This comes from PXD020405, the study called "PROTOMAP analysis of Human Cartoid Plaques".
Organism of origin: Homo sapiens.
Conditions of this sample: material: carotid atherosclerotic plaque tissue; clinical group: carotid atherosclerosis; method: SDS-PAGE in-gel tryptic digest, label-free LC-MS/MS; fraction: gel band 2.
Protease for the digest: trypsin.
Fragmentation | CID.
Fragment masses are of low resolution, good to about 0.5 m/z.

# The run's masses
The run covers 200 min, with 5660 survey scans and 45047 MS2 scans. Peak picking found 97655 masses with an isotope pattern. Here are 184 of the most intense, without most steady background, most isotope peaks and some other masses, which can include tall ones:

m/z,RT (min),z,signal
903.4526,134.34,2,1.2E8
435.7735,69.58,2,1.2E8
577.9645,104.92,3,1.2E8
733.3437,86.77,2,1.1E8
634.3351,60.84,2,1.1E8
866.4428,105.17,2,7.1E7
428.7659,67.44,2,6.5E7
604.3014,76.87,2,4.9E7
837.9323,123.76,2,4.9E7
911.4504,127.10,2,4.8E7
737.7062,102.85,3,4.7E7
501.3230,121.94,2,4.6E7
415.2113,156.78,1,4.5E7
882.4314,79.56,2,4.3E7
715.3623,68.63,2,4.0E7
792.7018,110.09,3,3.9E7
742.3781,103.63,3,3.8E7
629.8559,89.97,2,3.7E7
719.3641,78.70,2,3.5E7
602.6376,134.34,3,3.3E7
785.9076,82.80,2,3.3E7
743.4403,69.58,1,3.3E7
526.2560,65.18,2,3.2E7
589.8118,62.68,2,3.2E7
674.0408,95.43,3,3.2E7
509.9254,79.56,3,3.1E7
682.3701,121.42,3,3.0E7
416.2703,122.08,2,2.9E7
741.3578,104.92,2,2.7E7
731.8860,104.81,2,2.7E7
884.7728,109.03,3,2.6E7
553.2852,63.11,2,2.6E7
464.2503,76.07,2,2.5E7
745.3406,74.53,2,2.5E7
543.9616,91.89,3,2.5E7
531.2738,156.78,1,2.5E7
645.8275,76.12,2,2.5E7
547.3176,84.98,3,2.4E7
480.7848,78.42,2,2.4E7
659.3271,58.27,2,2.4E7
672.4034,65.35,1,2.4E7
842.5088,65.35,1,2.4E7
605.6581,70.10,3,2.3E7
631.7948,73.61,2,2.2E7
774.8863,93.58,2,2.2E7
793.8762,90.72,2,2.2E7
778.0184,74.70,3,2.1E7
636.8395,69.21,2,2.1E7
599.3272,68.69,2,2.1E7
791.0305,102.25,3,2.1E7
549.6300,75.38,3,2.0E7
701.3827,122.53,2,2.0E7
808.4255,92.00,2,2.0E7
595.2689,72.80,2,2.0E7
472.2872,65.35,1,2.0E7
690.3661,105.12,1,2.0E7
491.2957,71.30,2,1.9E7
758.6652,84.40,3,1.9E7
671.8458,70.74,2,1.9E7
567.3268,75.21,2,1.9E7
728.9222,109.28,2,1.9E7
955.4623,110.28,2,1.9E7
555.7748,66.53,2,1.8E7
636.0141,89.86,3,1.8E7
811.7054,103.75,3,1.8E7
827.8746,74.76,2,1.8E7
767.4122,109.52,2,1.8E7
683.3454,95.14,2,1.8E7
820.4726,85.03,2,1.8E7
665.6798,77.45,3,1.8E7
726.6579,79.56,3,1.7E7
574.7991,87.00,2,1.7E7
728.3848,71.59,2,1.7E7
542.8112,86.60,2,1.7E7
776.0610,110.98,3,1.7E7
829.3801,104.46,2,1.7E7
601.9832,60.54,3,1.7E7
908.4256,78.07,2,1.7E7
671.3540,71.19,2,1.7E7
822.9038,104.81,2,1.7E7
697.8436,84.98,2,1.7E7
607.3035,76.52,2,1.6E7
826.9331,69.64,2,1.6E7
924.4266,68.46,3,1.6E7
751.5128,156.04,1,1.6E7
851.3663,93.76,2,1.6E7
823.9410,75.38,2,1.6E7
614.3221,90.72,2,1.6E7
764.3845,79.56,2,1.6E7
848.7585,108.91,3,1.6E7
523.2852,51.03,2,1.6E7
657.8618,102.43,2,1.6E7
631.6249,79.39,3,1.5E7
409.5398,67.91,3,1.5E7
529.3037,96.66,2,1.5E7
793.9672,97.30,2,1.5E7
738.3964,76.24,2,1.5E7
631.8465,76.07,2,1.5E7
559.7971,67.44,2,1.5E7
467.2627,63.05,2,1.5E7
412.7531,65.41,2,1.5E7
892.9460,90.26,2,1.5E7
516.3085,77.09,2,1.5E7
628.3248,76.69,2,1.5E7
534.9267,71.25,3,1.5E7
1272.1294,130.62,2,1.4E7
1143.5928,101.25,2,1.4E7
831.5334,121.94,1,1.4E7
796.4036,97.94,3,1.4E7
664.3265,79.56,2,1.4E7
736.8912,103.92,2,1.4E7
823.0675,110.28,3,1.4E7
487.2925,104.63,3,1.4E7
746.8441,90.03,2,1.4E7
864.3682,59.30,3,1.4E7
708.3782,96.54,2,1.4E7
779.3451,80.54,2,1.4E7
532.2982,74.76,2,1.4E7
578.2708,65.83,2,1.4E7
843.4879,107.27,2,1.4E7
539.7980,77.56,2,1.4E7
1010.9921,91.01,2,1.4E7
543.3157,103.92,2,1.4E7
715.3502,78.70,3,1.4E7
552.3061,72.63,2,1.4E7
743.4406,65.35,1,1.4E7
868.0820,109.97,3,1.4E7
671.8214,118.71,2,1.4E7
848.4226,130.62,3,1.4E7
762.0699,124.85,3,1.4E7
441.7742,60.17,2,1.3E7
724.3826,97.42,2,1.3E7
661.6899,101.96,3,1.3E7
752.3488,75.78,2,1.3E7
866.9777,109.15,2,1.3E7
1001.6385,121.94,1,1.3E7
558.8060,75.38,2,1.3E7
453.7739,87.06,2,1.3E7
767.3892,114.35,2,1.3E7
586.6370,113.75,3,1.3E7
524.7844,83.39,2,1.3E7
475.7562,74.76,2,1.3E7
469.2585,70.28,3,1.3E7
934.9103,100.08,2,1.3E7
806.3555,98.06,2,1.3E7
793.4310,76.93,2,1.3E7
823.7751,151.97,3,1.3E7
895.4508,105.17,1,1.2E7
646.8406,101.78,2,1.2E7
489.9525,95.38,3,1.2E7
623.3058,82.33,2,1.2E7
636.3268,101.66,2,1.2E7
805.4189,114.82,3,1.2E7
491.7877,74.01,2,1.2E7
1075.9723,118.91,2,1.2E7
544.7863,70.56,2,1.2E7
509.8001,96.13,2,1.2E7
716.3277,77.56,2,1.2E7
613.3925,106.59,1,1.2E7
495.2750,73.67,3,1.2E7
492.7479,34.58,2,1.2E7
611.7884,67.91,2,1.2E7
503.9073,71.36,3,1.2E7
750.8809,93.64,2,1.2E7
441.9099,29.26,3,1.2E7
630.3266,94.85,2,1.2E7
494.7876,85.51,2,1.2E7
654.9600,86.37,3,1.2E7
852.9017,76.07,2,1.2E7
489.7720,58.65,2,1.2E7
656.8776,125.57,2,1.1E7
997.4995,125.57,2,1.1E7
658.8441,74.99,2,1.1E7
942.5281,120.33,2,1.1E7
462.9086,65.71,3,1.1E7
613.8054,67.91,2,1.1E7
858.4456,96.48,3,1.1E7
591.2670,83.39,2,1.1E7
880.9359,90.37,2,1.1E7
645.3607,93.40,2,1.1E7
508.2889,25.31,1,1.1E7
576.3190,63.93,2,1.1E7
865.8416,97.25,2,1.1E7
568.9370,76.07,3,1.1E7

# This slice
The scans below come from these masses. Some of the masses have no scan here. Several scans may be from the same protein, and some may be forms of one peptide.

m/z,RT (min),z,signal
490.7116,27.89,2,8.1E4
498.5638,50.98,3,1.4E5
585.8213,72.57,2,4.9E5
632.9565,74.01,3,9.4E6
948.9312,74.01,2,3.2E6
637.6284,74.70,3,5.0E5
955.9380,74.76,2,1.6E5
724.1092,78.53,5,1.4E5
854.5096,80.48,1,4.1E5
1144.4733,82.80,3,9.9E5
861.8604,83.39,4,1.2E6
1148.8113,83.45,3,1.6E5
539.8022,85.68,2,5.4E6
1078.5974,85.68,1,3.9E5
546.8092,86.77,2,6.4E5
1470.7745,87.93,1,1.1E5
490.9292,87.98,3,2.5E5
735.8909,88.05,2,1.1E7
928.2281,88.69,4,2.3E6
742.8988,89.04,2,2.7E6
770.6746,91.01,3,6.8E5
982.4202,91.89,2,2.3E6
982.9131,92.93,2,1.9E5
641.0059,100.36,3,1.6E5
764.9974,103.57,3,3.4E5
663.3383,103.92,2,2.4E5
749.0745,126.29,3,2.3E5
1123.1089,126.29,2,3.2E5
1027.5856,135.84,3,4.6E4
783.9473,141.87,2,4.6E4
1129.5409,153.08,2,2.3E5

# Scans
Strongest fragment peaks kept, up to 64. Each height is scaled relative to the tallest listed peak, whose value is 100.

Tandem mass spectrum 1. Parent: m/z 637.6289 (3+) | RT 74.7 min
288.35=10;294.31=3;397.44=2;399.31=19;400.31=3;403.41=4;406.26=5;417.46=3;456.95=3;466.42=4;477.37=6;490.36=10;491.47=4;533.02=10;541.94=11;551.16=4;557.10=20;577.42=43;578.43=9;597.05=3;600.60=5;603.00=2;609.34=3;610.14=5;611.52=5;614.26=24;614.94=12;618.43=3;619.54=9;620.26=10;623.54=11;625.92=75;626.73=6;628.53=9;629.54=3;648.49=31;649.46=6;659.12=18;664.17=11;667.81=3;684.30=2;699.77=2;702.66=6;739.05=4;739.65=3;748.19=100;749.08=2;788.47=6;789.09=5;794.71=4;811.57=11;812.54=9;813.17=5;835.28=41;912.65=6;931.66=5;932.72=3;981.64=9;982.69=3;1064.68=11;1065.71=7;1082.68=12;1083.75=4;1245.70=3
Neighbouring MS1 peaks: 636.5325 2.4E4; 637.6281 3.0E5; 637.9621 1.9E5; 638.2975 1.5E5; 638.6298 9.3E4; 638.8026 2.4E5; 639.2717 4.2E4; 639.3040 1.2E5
Sequences that fit:
1. EIC[+71.0371]PAGHGYTYASSDIR (90%)
Assigned peaks: 288.35 -> y2, 399.31 -> b3-H2O, 400.31 -> b3-H2O isotope, 403.41 -> y3, 456.95 -> y8++, 490.36 -> y4, 491.47 -> y4 isotope, 541.94 -> b10-H2O++, 557.10 -> y15+++, 577.42 -> y5, 578.43 -> y5 isotope, 623.54 -> b11-H2O++, 648.49 -> y6, 649.46 -> y6 isotope, 659.12 -> b12-H2O++, 664.17 -> y12++, 748.19 -> y14++, 811.57 -> y7, 835.28 -> y15++, 912.65 -> y8, 981.64 -> b9-H2O, 982.69 -> b9-H2O isotope, 1082.68 -> b10-H2O, 1083.75 -> b10-H2O isotope, 1245.70 -> b11-H2O

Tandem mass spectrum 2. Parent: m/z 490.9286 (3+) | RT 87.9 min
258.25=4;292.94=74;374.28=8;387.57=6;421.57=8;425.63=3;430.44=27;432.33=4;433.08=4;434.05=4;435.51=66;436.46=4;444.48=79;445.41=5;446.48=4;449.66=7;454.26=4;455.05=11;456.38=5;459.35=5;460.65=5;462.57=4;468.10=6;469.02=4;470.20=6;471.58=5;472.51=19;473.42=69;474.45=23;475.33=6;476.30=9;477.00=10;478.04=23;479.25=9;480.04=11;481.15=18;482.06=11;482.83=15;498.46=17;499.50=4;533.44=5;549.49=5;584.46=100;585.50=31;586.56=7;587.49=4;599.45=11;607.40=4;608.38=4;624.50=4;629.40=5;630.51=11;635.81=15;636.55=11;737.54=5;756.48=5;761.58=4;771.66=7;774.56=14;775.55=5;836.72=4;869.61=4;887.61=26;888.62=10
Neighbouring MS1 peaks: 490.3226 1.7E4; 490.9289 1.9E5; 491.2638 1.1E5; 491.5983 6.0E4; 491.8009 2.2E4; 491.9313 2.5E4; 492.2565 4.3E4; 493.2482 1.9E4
Sequences that fit:
1. SLGPGTC[+57.0215]TLPLAQR (90%)
Assigned peaks: 258.25 -> b3, 292.94 -> y5++, 374.28 -> y3, 435.51 -> b9-H2O++, 444.48 -> b9++, 480.04 -> y8++, 584.46 -> y5, 585.50 -> y5 isotope, 635.81 -> y12++, 774.56 -> b8, 775.55 -> b8 isotope, 887.61 -> b9, 888.62 -> b9 isotope

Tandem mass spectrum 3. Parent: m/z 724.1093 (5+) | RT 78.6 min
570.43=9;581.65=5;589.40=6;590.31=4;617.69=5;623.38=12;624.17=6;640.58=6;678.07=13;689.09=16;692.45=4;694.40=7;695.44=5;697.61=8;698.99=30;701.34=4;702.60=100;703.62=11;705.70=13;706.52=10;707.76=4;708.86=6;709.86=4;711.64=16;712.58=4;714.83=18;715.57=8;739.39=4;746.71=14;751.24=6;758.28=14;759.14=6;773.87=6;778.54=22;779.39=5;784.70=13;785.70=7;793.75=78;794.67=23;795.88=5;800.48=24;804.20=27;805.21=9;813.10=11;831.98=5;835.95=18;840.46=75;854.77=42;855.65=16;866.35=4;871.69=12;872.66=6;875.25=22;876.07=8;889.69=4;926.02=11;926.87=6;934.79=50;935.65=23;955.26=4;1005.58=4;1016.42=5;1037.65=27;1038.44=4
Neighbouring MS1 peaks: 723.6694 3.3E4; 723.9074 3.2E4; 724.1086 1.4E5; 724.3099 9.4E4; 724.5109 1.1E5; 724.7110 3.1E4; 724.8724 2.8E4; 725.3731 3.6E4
Sequences that fit:
1. C[+57.0215]VC[+57.0215]SPGYQLHPSQAYC[+57.0215]TDDN[+0.9840]EC[+57.0215]LRDPC[+57.0215]KGK (45%)
2. anything else (55%)
Assigned peaks: 589.40 -> y5, 793.75 -> b14++, 854.77 -> y14++, 875.25 -> b15++, 934.79 -> y15++, 1016.42 -> y16++

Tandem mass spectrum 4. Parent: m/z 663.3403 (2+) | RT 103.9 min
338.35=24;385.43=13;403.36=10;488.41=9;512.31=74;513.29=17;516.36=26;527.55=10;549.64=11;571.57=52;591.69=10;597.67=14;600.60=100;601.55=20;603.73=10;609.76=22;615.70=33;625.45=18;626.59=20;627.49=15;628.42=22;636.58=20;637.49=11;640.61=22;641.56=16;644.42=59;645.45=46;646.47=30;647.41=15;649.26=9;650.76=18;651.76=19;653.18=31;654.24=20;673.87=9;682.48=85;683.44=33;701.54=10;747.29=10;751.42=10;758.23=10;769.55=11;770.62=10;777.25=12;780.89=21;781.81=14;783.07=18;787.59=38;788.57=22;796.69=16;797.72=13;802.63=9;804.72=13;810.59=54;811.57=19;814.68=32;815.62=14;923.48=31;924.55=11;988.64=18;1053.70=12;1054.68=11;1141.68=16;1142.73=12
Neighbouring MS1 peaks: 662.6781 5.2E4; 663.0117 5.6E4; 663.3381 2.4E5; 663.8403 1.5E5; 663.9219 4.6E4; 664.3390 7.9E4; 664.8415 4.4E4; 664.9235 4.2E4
Sequences that fit:
1. AISMLQGLC[+71.0371]YR (90%)
Assigned peaks: 338.35 -> y2, 385.43 -> b4-H2O, 403.36 -> b4, 512.31 -> y3, 513.29 -> y3 isotope, 516.36 -> b5, 571.57 -> y9++, 625.45 -> y4, 644.42 -> b6, 682.48 -> y5, 683.44 -> y5 isotope, 701.54 -> b7, 810.59 -> y6, 811.57 -> y6 isotope, 814.68 -> b8, 815.62 -> b8 isotope, 923.48 -> y7, 924.55 -> y7 isotope, 988.64 -> b9, 1141.68 -> y9, 1142.73 -> y9 isotope

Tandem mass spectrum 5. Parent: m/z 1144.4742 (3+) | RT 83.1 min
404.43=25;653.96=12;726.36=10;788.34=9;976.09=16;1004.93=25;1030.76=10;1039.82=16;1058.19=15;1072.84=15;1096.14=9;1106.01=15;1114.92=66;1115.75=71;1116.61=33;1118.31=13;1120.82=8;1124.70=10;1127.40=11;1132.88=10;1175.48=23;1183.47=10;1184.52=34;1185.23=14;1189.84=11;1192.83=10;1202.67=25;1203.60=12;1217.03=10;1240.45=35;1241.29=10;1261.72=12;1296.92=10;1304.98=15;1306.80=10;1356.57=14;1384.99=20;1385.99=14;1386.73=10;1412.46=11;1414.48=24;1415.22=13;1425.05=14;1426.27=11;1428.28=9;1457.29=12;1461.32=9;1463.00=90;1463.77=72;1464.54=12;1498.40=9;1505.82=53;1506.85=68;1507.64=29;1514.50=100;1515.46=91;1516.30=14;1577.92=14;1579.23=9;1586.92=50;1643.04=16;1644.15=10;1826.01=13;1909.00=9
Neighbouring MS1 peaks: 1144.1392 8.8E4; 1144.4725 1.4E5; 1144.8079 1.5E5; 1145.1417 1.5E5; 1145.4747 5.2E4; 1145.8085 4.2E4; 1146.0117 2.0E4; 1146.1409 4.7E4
Sequences that fit:
1. C[+57.0215]VC[+57.0215]SPGYQLHPSQAYC[+57.0215]TDDN[+0.9840]EC[+57.0215]LRDPC[+57.0215]K (35%)
2. C[+57.0215]VC[+57.0215]SPGYQ[+0.9840]LHPSQAYC[+57.0215]TDDNEC[+57.0215]LRDPC[+57.0215]K (25%)
3. C[+57.0215]VC[+57.0215]SPGYQLHPSQAYC[+57.0215]TDDNEC[+57.0215]LRDPC[+57.0215]K isolated at M+1 (20%)
4. C[+57.0215]VC[+57.0215]SPGYQLHPSQ[+0.9840]AYC[+57.0215]TDDNEC[+57.0215]LRDPC[+57.0215]K (15%)
Assigned peaks for the first candidate: 404.43 -> y3, 788.34 -> y6, 976.09 -> y24+++, 1058.19 -> y17-H2O++ or y26+++, 1096.14 -> b27+++, 1115.75 -> y18++, 1120.82 -> b19++, 1192.83 -> y9, 1202.67 -> b10, 1203.60 -> b10 isotope, 1240.45 -> y20++, 1304.98 -> y21++, 1386.73 -> b12, 1457.29 -> b24++, 1463.00 -> y24++, 1505.82 -> b25-H2O++ or y12-H2O, 1506.85 -> y25++, 1514.50 -> b25++ or b13, 1577.92 -> y26-H2O++, 1586.92 -> y26++, 1909.00 -> b16

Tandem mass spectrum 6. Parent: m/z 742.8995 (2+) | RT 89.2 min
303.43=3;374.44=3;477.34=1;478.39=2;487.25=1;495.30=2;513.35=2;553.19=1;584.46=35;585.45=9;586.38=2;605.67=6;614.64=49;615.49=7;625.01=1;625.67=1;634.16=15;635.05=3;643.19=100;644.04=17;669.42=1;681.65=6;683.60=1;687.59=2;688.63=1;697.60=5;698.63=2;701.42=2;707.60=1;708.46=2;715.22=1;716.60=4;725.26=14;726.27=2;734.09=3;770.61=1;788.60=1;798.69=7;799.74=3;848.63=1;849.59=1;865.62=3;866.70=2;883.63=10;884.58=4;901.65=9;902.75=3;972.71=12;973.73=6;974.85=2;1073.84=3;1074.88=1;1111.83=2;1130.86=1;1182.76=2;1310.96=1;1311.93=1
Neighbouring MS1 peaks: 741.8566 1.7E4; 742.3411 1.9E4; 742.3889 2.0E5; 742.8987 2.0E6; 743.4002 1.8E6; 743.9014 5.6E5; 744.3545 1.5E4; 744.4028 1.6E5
Compared with scan 2, this peptide measures about 14.02 Da heavier. The peaks in common include scan 2's y3 and y5. Moved by the same mass, divided by the ion's charge: that scan's b9 to 901.65, y12++ to 643.19.
Sequences that fit:
1. SLGPGTC[+71.0371]TLPLAQR (90%)
Assigned peaks: 303.43 -> y2, 374.44 -> y3, 513.35 -> b6, 584.46 -> y5, 585.45 -> y5 isotope, 605.67 -> y11-H2O++, 614.64 -> y11++, 634.16 -> y12-H2O++, 643.19 -> y12++, 687.59 -> b7, 688.63 -> b7 isotope, 697.60 -> y6, 698.63 -> y6 isotope, 734.09 -> precursor-H2O++, 798.69 -> y7, 799.74 -> y7 isotope, 883.63 -> b9-H2O, 884.58 -> b9-H2O isotope, 901.65 -> b9, 902.75 -> b9 isotope, 972.71 -> y8, 973.73 -> y8 isotope, 1073.84 -> y9, 1074.88 -> y9 isotope, 1182.76 -> b12

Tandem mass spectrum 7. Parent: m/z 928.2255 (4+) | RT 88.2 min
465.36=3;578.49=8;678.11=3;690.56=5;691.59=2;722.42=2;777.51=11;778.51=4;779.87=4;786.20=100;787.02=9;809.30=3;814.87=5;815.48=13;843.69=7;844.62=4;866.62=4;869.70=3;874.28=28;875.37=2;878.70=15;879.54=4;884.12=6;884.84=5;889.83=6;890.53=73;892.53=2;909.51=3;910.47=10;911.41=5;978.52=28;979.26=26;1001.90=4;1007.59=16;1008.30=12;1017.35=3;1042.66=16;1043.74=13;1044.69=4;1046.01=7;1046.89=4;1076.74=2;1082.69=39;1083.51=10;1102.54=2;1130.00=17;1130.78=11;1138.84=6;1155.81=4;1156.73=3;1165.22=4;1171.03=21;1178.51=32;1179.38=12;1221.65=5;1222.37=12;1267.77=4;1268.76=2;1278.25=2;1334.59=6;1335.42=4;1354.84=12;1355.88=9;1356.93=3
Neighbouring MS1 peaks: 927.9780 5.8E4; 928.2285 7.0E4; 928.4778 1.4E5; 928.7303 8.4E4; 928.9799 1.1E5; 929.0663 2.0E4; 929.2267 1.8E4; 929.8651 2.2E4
Sequences that fit:
1. AQPPAPQSPPAPQSPPAGTLSGLSQ[+0.9840]THPSQQHVGLSR (30%)
2. AQPPAPQSPPAPQSPPAGTLSGLSQTHPSQ[+0.9840]QHVGLSR (25%)
3. AQPPAPQSPPAPQSPPAGTLSGLSQTHPSQQ[+0.9840]HVGLSR (20%)
4. anything else (25%)
Positional isomers that this scan does not fully resolve.
Assigned peaks for the first candidate: 465.36 -> b5, 690.56 -> b7, 691.59 -> b7 isotope, 777.51 -> b8, 786.20 -> y23+++, 815.48 -> y24+++, 890.53 -> y26+++, 910.47 -> y17++, 1042.66 -> b11, 1043.74 -> b11 isotope, 1082.69 -> y32+++, 1130.00 -> y22++, 1178.51 -> y23++, 1222.37 -> y24++, 1267.77 -> b13, 1268.76 -> b13 isotope, 1354.84 -> b14, 1355.88 -> b14 isotope

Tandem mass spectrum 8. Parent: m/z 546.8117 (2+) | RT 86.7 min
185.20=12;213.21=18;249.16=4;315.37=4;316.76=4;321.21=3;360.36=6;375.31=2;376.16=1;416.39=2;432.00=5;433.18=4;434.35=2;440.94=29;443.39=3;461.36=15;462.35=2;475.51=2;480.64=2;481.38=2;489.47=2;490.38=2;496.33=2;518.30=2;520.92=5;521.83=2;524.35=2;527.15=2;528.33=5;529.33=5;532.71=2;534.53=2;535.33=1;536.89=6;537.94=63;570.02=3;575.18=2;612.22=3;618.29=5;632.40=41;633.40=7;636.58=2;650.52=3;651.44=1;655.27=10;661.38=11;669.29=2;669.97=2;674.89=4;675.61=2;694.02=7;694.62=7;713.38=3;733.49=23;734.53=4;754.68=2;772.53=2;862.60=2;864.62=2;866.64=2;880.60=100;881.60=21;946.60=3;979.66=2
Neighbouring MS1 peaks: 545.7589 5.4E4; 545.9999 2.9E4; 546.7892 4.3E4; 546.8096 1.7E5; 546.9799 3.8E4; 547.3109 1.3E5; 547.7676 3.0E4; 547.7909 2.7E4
Sequences that fit:
1. IVFTPTIC[+71.0371]K (90%)
Assigned peaks: 185.20 -> a2, 213.21 -> b2, 316.76 -> y5++, 321.21 -> y2, 360.36 -> b3, 416.39 -> y3-H2O, 440.94 -> y7++, 443.39 -> b4-H2O, 461.36 -> b4, 462.35 -> b4 isotope, 490.38 -> y8++, 537.94 -> precursor-H2O++, 632.40 -> y5, 633.40 -> y5 isotope, 733.49 -> y6, 734.53 -> y6 isotope, 772.53 -> b7, 862.60 -> y7-H2O, 880.60 -> y7, 881.60 -> y7 isotope, 946.60 -> b8, 979.66 -> y8

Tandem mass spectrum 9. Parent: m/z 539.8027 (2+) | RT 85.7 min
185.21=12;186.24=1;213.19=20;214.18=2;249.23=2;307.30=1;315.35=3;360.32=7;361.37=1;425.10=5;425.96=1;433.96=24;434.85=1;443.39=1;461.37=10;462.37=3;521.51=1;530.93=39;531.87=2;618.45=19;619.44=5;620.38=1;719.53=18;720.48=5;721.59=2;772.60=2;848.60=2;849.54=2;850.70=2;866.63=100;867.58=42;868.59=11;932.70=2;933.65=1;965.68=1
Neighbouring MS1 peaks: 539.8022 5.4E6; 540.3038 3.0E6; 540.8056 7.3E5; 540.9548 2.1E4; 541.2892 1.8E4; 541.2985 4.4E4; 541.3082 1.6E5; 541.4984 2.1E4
Against scan 8, the neutral mass is about 14.02 Da lighter. Recurring here: that scan's b2, b3, b4 and b7. Shifted by that mass, divided by the ion's charge: that scan's y2 to 307.30, y5 to 618.45, y6 to 719.53, y7 to 866.63, y7++ to 433.96.
Sequences that fit:
1. IVFTPTIC[+57.0215]K (99%)
Assigned peaks: 185.21 -> a2, 213.19 -> b2, 307.30 -> y2, 360.32 -> b3, 361.37 -> b3 isotope, 433.96 -> y7++, 443.39 -> b4-H2O, 461.37 -> b4, 462.37 -> b4 isotope, 530.93 -> precursor-H2O++, 618.45 -> y5, 619.44 -> y5 isotope, 719.53 -> y6, 720.48 -> y6 isotope, 772.60 -> b7, 848.60 -> y7-H2O, 866.63 -> y7, 867.58 -> y7 isotope

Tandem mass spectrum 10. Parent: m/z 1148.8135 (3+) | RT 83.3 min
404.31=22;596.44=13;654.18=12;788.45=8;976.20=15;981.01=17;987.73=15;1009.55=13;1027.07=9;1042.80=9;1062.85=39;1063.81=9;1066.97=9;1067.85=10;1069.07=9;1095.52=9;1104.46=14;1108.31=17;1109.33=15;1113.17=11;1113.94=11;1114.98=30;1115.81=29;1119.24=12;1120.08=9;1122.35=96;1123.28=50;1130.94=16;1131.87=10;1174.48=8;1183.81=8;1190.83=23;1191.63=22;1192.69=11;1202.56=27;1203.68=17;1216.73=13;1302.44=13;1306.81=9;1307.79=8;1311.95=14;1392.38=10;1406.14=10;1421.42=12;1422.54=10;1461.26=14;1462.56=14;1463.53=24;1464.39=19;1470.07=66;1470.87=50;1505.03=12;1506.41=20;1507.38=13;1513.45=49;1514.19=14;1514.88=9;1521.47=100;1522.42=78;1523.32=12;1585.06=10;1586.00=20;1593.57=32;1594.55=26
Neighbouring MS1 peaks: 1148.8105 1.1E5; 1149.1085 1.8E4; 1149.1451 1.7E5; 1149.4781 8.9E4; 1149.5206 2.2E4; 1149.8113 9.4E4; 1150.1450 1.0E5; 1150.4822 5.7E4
Sequences that fit:
1. C[+57.0215]VC[+57.0215]SPGYQLHPSQAYC[+71.0371]TDDNEC[+57.0215]LRDPC[+57.0215]K (65%)
2. anything else (35%)
Assigned peaks: 404.31 -> y3, 596.44 -> y9++, 788.45 -> y6, 1062.85 -> y26+++, 1113.17 -> y18-H2O++, 1122.35 -> y18++, 1190.83 -> y19++, 1191.63 -> y9, 1192.69 -> y9 isotope, 1202.56 -> b10, 1203.68 -> b10 isotope, 1421.42 -> y23++, 1470.07 -> y24++, 1513.45 -> y25++, 1514.88 -> b13, 1521.47 -> b25++, 1593.57 -> y26++

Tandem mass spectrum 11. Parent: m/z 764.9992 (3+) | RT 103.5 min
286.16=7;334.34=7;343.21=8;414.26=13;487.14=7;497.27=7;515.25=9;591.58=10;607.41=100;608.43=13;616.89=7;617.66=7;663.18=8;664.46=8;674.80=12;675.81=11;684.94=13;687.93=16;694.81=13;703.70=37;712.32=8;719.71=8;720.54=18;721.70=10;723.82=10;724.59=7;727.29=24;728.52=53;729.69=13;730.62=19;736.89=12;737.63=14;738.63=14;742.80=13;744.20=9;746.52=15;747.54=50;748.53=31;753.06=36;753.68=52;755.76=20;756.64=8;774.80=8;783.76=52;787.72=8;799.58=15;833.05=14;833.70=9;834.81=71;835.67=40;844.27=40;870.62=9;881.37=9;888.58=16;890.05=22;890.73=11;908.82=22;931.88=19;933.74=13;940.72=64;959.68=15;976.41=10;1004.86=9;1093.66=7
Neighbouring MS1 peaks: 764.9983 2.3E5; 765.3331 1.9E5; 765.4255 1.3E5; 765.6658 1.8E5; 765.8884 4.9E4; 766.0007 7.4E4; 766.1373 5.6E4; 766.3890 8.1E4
Sequences that fit:
1. C[+39.9949]AAGATNVC[+57.0215]GPGTC[+57.0215]VNLPDGYR (70%)
2. anything else (30%)
Assigned peaks: 286.16 -> b3, 343.21 -> b4, 414.26 -> b5, 497.27 -> b6-H2O, 515.25 -> b6, 607.41 -> y5, 608.43 -> y5 isotope, 617.66 -> y11-H2O++, 703.70 -> y13++, 720.54 -> y6, 721.70 -> y6 isotope, 728.52 -> b8, 729.69 -> b8 isotope, 730.62 -> b15++, 783.76 -> y14++, 787.72 -> b16++, 833.05 -> y15++, 834.81 -> y7, 835.67 -> y7 isotope, 844.27 -> b17++, 888.58 -> b9, 890.05 -> y16++, 933.74 -> y8, 940.72 -> y17++, 976.41 -> y18++, 1004.86 -> y19++, 1093.66 -> y9

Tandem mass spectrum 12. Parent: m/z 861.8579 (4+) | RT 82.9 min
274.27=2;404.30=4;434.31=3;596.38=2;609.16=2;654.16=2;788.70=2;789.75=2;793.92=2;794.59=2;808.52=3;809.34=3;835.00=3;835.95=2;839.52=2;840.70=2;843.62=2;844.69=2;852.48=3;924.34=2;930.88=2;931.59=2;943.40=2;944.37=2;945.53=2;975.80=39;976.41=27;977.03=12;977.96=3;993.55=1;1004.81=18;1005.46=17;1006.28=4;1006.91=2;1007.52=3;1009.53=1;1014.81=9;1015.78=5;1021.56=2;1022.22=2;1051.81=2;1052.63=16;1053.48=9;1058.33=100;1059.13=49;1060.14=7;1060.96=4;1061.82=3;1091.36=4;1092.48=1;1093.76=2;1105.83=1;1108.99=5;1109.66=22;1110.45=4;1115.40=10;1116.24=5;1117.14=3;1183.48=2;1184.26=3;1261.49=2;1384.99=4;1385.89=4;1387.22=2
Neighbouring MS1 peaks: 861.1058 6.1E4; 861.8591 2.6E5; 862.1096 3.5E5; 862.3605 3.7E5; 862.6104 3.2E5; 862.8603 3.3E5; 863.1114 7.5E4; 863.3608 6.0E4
Sequences that fit:
1. C[+71.0371]VC[+57.0215]SPGYQLHPSQAYC[+57.0215]TDDNEC[+57.0215]LRDPC[+57.0215]K (40%)
2. anything else (60%)
Assigned peaks: 404.30 -> y3, 434.31 -> b3, 943.40 -> y23+++, 975.80 -> y24+++, 976.41 -> b24+++, 1004.81 -> y25+++, 1014.81 -> b25+++ or y16-NH3++, 1115.40 -> y18++

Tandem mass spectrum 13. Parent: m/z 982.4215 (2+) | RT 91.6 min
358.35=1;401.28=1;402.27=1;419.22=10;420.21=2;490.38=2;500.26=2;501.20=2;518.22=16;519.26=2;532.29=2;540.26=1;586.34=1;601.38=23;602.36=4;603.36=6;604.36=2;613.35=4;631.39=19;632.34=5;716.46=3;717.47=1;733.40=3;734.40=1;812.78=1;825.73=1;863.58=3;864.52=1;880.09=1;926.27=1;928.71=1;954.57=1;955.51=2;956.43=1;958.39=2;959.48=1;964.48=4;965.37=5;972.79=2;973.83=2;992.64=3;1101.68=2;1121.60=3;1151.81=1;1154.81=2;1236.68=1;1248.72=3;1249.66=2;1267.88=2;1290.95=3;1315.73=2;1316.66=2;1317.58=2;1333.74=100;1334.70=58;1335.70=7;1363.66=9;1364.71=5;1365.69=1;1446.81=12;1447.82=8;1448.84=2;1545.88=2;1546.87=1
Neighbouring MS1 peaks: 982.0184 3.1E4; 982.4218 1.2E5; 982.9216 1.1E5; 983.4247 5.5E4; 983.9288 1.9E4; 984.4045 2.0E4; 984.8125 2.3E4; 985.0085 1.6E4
Sequences that fit:
1. C[+57.0215]EEVIPDEEFDPQNSR (99%)
Assigned peaks: 419.22 -> b3, 420.21 -> b3 isotope, 501.20 -> b4-NH3, 518.22 -> b4, 519.26 -> b4 isotope, 601.38 -> y5, 602.36 -> y5 isotope, 603.36 -> a5, 613.35 -> b5-H2O, 631.39 -> b5, 632.34 -> b5 isotope, 716.46 -> y6, 717.47 -> y6 isotope, 863.58 -> y7, 864.52 -> y7 isotope, 992.64 -> y8, 1101.68 -> b9, 1121.60 -> y9, 1248.72 -> b10, 1249.66 -> b10 isotope, 1333.74 -> y11, 1334.70 -> y11 isotope, 1363.66 -> b11, 1364.71 -> b11 isotope, 1446.81 -> y12, 1447.82 -> y12 isotope

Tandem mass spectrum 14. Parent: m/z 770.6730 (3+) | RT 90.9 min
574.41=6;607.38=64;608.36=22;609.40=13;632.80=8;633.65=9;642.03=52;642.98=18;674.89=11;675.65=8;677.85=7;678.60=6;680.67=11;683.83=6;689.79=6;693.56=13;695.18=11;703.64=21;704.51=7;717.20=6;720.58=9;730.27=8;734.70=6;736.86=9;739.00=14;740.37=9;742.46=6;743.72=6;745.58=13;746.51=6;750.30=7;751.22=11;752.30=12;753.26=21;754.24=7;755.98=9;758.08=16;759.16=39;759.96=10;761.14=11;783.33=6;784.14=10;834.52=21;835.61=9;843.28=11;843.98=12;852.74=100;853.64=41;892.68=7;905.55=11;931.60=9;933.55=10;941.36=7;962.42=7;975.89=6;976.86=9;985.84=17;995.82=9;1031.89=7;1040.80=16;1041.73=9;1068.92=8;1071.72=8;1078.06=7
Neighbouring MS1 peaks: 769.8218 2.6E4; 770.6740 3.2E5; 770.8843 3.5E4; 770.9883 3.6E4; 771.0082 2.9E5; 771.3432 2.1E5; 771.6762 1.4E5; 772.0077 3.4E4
Sequences that fit:
1. C[+57.0215]AAGATNVC[+57.0215]GPGTC[+57.0215]VNLPDGYR (90%)
Assigned peaks: 607.38 -> y5, 608.36 -> y5 isotope, 674.89 -> y12++, 703.64 -> y13++, 720.58 -> y6, 739.00 -> b15++, 745.58 -> b8, 746.51 -> b8 isotope, 834.52 -> y7, 835.61 -> y7 isotope, 852.74 -> b17++, 905.55 -> b9, 933.55 -> y8, 962.42 -> b10

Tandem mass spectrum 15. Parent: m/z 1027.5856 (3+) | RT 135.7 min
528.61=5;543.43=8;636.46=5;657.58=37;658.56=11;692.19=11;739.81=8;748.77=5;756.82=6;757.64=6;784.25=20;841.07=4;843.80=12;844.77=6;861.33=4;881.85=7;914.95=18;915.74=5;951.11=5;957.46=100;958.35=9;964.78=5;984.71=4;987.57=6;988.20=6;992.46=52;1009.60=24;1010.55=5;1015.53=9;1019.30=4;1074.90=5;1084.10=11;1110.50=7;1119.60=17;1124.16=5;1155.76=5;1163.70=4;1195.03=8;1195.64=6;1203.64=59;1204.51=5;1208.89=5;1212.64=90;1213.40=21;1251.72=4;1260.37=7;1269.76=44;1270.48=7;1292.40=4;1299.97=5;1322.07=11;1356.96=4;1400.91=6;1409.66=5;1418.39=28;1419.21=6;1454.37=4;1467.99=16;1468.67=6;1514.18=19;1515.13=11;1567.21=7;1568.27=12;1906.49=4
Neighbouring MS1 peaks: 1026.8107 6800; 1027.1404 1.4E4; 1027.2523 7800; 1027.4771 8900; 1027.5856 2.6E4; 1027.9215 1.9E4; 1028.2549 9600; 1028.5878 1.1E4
Sequences that fit:
1. ALLEAPLKQSTFTLPLSN[+0.9840]QLASVNPSLVK (90%)
2. ALLEAPLKQSTFTLPLSNQ[+0.9840]LASVNPSLVK (5%)
Positional isomers that this scan does not fully resolve.
Assigned peaks for the first candidate: 543.43 -> y5, 657.58 -> y6, 658.56 -> y6 isotope, 692.19 -> b13-H2O++, 739.81 -> y7-NH3, 748.77 -> b14-H2O++, 756.82 -> y7, 757.64 -> b14++, 843.80 -> y8, 844.77 -> y8 isotope, 914.95 -> y9, 964.78 -> b9, 1084.10 -> b20++, 1119.60 -> b21++, 1155.76 -> y11, 1212.64 -> b23++, 1269.76 -> b24++, 1292.40 -> y24++, 1299.97 -> b12, 1400.91 -> b13, 1409.66 -> b27-H2O++, 1418.39 -> b27++, 1467.99 -> b28++, 1514.18 -> b14, 1515.13 -> b14 isotope, 1568.27 -> y15

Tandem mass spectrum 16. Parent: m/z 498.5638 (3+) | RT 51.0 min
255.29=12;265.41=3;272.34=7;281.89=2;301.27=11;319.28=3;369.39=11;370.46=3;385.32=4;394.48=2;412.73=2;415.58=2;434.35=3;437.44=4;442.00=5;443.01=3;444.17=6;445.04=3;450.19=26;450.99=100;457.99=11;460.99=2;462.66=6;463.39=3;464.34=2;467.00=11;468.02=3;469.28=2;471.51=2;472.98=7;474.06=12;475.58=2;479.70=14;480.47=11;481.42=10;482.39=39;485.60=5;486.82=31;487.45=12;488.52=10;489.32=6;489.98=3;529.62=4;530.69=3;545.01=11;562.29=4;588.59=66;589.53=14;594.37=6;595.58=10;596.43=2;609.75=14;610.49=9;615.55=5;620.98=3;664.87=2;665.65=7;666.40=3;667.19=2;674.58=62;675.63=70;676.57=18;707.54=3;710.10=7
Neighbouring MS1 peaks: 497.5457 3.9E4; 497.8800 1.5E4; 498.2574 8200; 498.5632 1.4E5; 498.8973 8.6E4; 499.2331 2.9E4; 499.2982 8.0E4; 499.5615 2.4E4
Sequences that fit:
1. GSC[+71.0371]SRPQLC[+57.0215]VC[+57.0215]R (90%)
Assigned peaks: 434.35 -> y3, 450.99 -> b8++, 467.00 -> y7++, 479.70 -> y11+++, 545.01 -> y8++, 562.29 -> b5, 588.59 -> y9++, 594.37 -> y4, 675.63 -> y10++

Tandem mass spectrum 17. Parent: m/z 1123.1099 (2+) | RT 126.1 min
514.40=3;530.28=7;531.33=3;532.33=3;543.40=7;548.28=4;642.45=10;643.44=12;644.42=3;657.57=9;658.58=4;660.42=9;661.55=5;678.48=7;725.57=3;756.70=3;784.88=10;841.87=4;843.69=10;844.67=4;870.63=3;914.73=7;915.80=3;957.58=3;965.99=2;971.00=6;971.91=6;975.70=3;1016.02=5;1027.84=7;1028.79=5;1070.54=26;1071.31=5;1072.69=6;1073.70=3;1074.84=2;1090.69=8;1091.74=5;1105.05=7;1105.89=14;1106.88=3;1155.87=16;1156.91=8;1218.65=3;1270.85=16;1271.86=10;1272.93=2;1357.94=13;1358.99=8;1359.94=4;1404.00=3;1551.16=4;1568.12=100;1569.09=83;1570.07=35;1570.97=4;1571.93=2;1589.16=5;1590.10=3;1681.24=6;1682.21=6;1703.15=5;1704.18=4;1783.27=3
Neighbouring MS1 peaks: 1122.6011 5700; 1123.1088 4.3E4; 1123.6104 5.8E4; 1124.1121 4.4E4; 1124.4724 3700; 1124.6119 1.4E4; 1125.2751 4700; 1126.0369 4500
Against scan 15, this peptide measures about 835.53 Da lighter. The peaks in common include scan 15's y5, y6, y7, y8, y9, y11 and y15. Moved by the same mass: scan 15's b14 to 678.48 (b6 here).
Sequences that fit:
1. QSTFTLPLSN[+0.9840]QLASVNPSLVK (95%)
2. QSTFTLPLSNQ[+0.9840]LASVNPSLVK (5%)
Positional isomers that this scan does not fully resolve.
Assigned peaks for the first candidate: 543.40 -> y5, 657.57 -> y6, 658.58 -> y6 isotope, 660.42 -> b6-H2O, 678.48 -> b6, 756.70 -> y7, 784.88 -> y15++, 843.69 -> y8, 844.67 -> y8 isotope, 870.63 -> b8-H2O, 914.73 -> y9, 915.80 -> y9 isotope, 975.70 -> b9, 1027.84 -> y10, 1028.79 -> y10 isotope, 1072.69 -> b10-H2O, 1090.69 -> b10, 1091.74 -> b10 isotope, 1155.87 -> y11, 1156.91 -> y11 isotope, 1218.65 -> b11, 1270.85 -> y12, 1271.86 -> y12 isotope, 1357.94 -> y13, 1358.99 -> y13 isotope, 1568.12 -> y15, 1569.09 -> y15 isotope, 1681.24 -> y16, 1682.21 -> y16 isotope, 1703.15 -> b16, 1704.18 -> b16 isotope

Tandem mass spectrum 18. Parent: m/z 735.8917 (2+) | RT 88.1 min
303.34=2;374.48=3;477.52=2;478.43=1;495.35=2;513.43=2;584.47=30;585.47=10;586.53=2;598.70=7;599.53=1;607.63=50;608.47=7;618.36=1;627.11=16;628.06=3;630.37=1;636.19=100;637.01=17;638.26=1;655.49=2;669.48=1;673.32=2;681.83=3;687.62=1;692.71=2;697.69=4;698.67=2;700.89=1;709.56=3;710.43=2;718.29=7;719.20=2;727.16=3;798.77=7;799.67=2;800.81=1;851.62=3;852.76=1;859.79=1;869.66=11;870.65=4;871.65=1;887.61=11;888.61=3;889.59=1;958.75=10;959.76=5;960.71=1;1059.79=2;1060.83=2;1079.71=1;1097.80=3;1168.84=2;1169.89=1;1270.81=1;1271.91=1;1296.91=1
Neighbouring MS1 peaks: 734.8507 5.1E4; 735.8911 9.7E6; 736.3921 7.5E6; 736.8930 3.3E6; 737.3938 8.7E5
Same neutral mass as scan 2, at another charge and at about the same time. The peaks in common include scan 2's b9, y3, y5 and y12++.
Sequences that fit:
1. SLGPGTC[+57.0215]TLPLAQR (99%)
Assigned peaks: 303.34 -> y2, 374.48 -> y3, 513.43 -> b6, 584.47 -> y5, 585.47 -> y5 isotope, 598.70 -> y11-H2O++, 607.63 -> y11++, 627.11 -> y12-H2O++, 636.19 -> y12++, 697.69 -> y6, 698.67 -> y6 isotope, 727.16 -> precursor-H2O++, 798.77 -> y7, 799.67 -> y7 isotope, 869.66 -> b9-H2O, 887.61 -> b9, 888.61 -> b9 isotope, 958.75 -> y8, 959.76 -> y8 isotope, 1097.80 -> b11, 1168.84 -> b12, 1169.89 -> b12 isotope, 1296.91 -> b13

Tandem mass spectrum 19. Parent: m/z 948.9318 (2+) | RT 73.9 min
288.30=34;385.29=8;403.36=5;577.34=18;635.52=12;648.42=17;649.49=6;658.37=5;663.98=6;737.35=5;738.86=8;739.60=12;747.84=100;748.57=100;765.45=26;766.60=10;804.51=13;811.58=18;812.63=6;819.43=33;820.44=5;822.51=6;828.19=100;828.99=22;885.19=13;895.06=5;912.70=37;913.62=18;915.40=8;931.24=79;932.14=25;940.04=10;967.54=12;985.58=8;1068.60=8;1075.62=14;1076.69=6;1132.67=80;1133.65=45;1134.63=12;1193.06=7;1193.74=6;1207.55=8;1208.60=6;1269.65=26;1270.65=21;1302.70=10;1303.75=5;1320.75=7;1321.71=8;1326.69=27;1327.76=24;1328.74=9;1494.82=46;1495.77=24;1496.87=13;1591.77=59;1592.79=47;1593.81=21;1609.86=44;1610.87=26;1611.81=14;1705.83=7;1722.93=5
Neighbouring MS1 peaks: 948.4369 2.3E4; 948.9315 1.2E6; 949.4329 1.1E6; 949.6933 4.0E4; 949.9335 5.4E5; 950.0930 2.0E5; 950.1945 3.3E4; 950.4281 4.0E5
Relative to scan 1, this peptide measures about 14.02 Da lighter. Shared peaks include that scan's y2, y5, y6, y7, y8 and y12++. Shifted by that mass, divided by the ion's charge: scan 1's y15++ to 828.19.
Sequences that fit:
1. EIC[+57.0215]PAGHGYTYASSDIR (99%)
Assigned peaks: 288.30 -> y2, 385.29 -> b3-H2O or y3-H2O, 577.34 -> y5, 635.52 -> y11++, 648.42 -> y6, 649.49 -> y6 isotope, 663.98 -> y12++, 737.35 -> a7, 747.84 -> y14++ or b14++, 765.45 -> b7, 766.60 -> b7 isotope, 804.51 -> b8-H2O, 811.58 -> y7, 812.63 -> y7 isotope, 822.51 -> b8, 828.19 -> y15++, 912.70 -> y8, 913.62 -> y8 isotope, 940.04 -> precursor-H2O++, 967.54 -> b9-H2O, 985.58 -> b9, 1068.60 -> b10-H2O, 1075.62 -> y9, 1076.69 -> y9 isotope, 1132.67 -> y10, 1133.65 -> y10 isotope, 1269.65 -> y11, 1270.65 -> y11 isotope, 1302.70 -> b12-H2O, 1303.75 -> b12-H2O isotope, 1320.75 -> b12, 1326.69 -> y12, 1327.76 -> y12 isotope, 1494.82 -> y14, 1495.77 -> y14 isotope, 1591.77 -> b15-H2O, 1592.79 -> b15-H2O isotope, 1609.86 -> b15, 1610.87 -> b15 isotope, 1705.83 -> b16-NH3, 1722.93 -> b16

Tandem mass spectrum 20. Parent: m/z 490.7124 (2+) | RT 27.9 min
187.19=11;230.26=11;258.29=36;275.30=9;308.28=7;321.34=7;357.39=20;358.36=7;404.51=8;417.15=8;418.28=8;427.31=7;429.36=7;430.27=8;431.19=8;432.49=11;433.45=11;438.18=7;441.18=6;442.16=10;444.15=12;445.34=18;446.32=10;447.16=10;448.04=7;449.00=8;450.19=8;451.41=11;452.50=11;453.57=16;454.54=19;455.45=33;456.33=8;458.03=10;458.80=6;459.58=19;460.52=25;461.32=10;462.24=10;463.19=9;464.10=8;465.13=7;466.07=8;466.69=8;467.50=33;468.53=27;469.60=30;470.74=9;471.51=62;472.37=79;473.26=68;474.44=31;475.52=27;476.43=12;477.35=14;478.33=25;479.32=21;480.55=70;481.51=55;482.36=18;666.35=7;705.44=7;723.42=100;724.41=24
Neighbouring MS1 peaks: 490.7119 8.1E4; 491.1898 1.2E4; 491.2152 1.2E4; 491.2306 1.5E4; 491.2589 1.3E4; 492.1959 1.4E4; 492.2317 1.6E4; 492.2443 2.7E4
Sequences that fit:
1. AWGSEC[+71.0371]EK (55%)
2. anything else (45%)
Assigned peaks: 230.26 -> a2, 258.29 -> b2, 455.45 -> y7++, 666.35 -> y5, 723.42 -> y6, 724.41 -> y6 isotope

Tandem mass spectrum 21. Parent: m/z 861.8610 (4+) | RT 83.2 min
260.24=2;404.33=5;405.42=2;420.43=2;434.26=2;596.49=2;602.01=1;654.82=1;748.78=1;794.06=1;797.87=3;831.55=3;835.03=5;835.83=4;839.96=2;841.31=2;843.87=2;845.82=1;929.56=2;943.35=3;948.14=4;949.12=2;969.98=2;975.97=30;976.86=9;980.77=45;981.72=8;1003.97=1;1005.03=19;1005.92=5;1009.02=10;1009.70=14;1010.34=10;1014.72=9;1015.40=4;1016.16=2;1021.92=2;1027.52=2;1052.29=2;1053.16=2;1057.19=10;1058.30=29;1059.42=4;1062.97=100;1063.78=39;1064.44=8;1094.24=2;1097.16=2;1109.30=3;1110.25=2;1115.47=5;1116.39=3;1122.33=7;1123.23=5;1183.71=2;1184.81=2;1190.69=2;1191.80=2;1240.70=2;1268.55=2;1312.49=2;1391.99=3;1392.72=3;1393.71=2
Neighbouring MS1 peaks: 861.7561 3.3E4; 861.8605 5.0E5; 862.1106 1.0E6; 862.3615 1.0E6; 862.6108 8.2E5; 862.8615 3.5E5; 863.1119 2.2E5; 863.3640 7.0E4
Sequences that fit: unidentified

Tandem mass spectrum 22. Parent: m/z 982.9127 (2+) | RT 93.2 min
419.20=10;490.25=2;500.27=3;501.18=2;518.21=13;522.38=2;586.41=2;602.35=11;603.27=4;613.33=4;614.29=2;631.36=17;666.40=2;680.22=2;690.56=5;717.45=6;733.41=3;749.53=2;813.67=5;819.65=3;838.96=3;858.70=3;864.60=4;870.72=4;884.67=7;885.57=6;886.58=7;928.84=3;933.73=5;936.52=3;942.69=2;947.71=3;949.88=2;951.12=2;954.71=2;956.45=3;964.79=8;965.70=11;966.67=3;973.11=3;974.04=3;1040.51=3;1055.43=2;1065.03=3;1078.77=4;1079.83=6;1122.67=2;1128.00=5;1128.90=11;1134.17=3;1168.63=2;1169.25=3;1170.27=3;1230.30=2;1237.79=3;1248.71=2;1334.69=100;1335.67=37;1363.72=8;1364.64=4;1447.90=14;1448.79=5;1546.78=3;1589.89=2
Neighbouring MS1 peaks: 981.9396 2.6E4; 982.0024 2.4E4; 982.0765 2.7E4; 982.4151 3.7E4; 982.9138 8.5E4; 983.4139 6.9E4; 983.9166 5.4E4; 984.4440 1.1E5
Relative to scan 13, the neutral mass is about 0.98 Da heavier. The peaks in common include scan 13's b3, b4, b5, b10 and b11.
Sequences that fit:
1. C[+57.0215]EEVIPDEEFDPQN[+0.9840]SR (55%)
2. C[+57.0215]EEVIPDEEFDPQ[+0.9840]NSR (45%)
Positional isomers that this scan does not fully resolve.
Assigned peaks for the first candidate: 419.20 -> b3, 490.25 -> a4, 500.27 -> b4-H2O, 518.21 -> b4, 602.35 -> y5, 613.33 -> b5-H2O, 614.29 -> b5-H2O isotope, 631.36 -> b5, 717.45 -> y6, 864.60 -> y7, 974.04 -> precursor-H2O++, 1122.67 -> y9, 1248.71 -> b10, 1334.69 -> y11, 1335.67 -> y11 isotope, 1363.72 -> b11, 1364.64 -> b11 isotope, 1447.90 -> y12, 1448.79 -> y12 isotope, 1546.78 -> y13

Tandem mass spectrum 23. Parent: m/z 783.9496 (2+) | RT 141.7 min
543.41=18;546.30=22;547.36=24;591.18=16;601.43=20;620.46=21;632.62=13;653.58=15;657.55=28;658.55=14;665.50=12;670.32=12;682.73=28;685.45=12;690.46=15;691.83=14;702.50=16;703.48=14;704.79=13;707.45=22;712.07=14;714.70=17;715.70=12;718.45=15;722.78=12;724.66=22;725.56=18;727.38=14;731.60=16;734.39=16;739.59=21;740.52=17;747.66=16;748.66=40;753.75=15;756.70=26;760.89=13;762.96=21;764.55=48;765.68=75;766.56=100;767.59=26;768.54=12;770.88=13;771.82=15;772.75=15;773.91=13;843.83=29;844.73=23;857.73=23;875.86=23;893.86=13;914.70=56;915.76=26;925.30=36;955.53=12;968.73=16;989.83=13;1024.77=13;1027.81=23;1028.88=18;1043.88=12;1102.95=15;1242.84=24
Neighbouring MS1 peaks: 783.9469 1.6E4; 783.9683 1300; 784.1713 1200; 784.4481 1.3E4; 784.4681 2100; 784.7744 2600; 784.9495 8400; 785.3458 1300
Sequences that fit:
1. PLSNQLASVNPSLVK (40%)
2. anything else (60%)
Assigned peaks: 543.41 -> y5, 653.58 -> b6, 657.55 -> y6, 658.55 -> y6 isotope, 724.66 -> b7, 739.59 -> y7-NH3, 756.70 -> y7, 914.70 -> y9, 915.76 -> y9 isotope, 1024.77 -> b10, 1027.81 -> y10, 1028.88 -> y10 isotope

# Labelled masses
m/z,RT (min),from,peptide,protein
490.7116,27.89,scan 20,AWGSEC[+71.0371]EK (uncertain),"LTBP2, if the peptide is right"
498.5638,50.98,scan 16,GSC[+71.0371]SRPQLC[+57.0215]VC[+57.0215]R,LTBP2
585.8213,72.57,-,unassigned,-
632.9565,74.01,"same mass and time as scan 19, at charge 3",EIC[+57.0215]PAGHGYTYASSDIR,LTBP2
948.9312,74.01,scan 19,EIC[+57.0215]PAGHGYTYASSDIR,LTBP2
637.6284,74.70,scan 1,EIC[+71.0371]PAGHGYTYASSDIR,LTBP2
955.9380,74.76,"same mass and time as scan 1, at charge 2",EIC[+71.0371]PAGHGYTYASSDIR,LTBP2
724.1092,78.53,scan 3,C[+57.0215]VC[+57.0215]SPGYQLHPSQAYC[+57.0215]TDDN[+0.9840]EC[+57.0215]LRDPC[+57.0215]KGK (only a guess),"LTBP2, if the peptide is right"
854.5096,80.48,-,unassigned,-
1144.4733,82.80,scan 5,C[+57.0215]VC[+57.0215]SPGYQLHPSQAYC[+57.0215]TDDN[+0.9840]EC[+57.0215]LRDPC[+57.0215]K (modification uncertain),LTBP2
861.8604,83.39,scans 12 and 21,C[+71.0371]VC[+57.0215]SPGYQLHPSQAYC[+57.0215]TDDNEC[+57.0215]LRDPC[+57.0215]K (only a guess),"LTBP2, if the peptide is right"
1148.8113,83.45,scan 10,C[+57.0215]VC[+57.0215]SPGYQLHPSQAYC[+71.0371]TDDNEC[+57.0215]LRDPC[+57.0215]K (uncertain),"LTBP2, if the peptide is right"
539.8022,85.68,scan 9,IVFTPTIC[+57.0215]K,LTBP2
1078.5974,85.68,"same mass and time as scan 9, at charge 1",IVFTPTIC[+57.0215]K,LTBP2
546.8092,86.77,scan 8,IVFTPTIC[+71.0371]K,LTBP2
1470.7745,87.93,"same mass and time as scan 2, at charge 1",SLGPGTC[+57.0215]TLPLAQR,LTBP2
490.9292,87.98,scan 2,SLGPGTC[+57.0215]TLPLAQR,LTBP2
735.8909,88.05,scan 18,SLGPGTC[+57.0215]TLPLAQR,LTBP2
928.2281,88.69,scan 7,AQPPAPQSPPAPQSPPAGTLSGLSQ[+0.9840]THPSQQHVGLSR (only a guess),"LTBP2, if the peptide is right"
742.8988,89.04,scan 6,SLGPGTC[+71.0371]TLPLAQR,LTBP2
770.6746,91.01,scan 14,C[+57.0215]AAGATNVC[+57.0215]GPGTC[+57.0215]VNLPDGYR,LTBP2
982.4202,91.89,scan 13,C[+57.0215]EEVIPDEEFDPQNSR,LTBP2
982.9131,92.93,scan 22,C[+57.0215]EEVIPDEEFDPQN[+0.9840]SR (site uncertain),LTBP2
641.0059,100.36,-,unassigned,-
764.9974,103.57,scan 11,C[+39.9949]AAGATNVC[+57.0215]GPGTC[+57.0215]VNLPDGYR (uncertain),"LTBP2, if the peptide is right"
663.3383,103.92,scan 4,AISMLQGLC[+71.0371]YR,LTBP2
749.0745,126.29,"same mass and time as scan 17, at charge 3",QSTFTLPLSN[+0.9840]QLASVNPSLVK (site uncertain),LTBP2
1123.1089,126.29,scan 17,QSTFTLPLSN[+0.9840]QLASVNPSLVK (site uncertain),LTBP2
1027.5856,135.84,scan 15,ALLEAPLKQSTFTLPLSN[+0.9840]QLASVNPSLVK (site uncertain),LTBP2
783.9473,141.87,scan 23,PLSNQLASVNPSLVK (only a guess),"LTBP2, if the peptide is right"
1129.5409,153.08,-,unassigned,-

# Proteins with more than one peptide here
- Scans 1, 2, 4, 5, 6, 8, 9, 13, 14, 15, 16, 17, 18, 19 and 22: 10 peptides of Latent-transforming growth factor beta-binding protein 2 (LTBP2, Q14767). These scans cover residues 199-210, 218-233, 353-361, 447-475, 666-690, 722-738 and 848-897 of its 1821 residues. Scans 3, 7, 10, 11, 12, 20 and 23 may belong here too.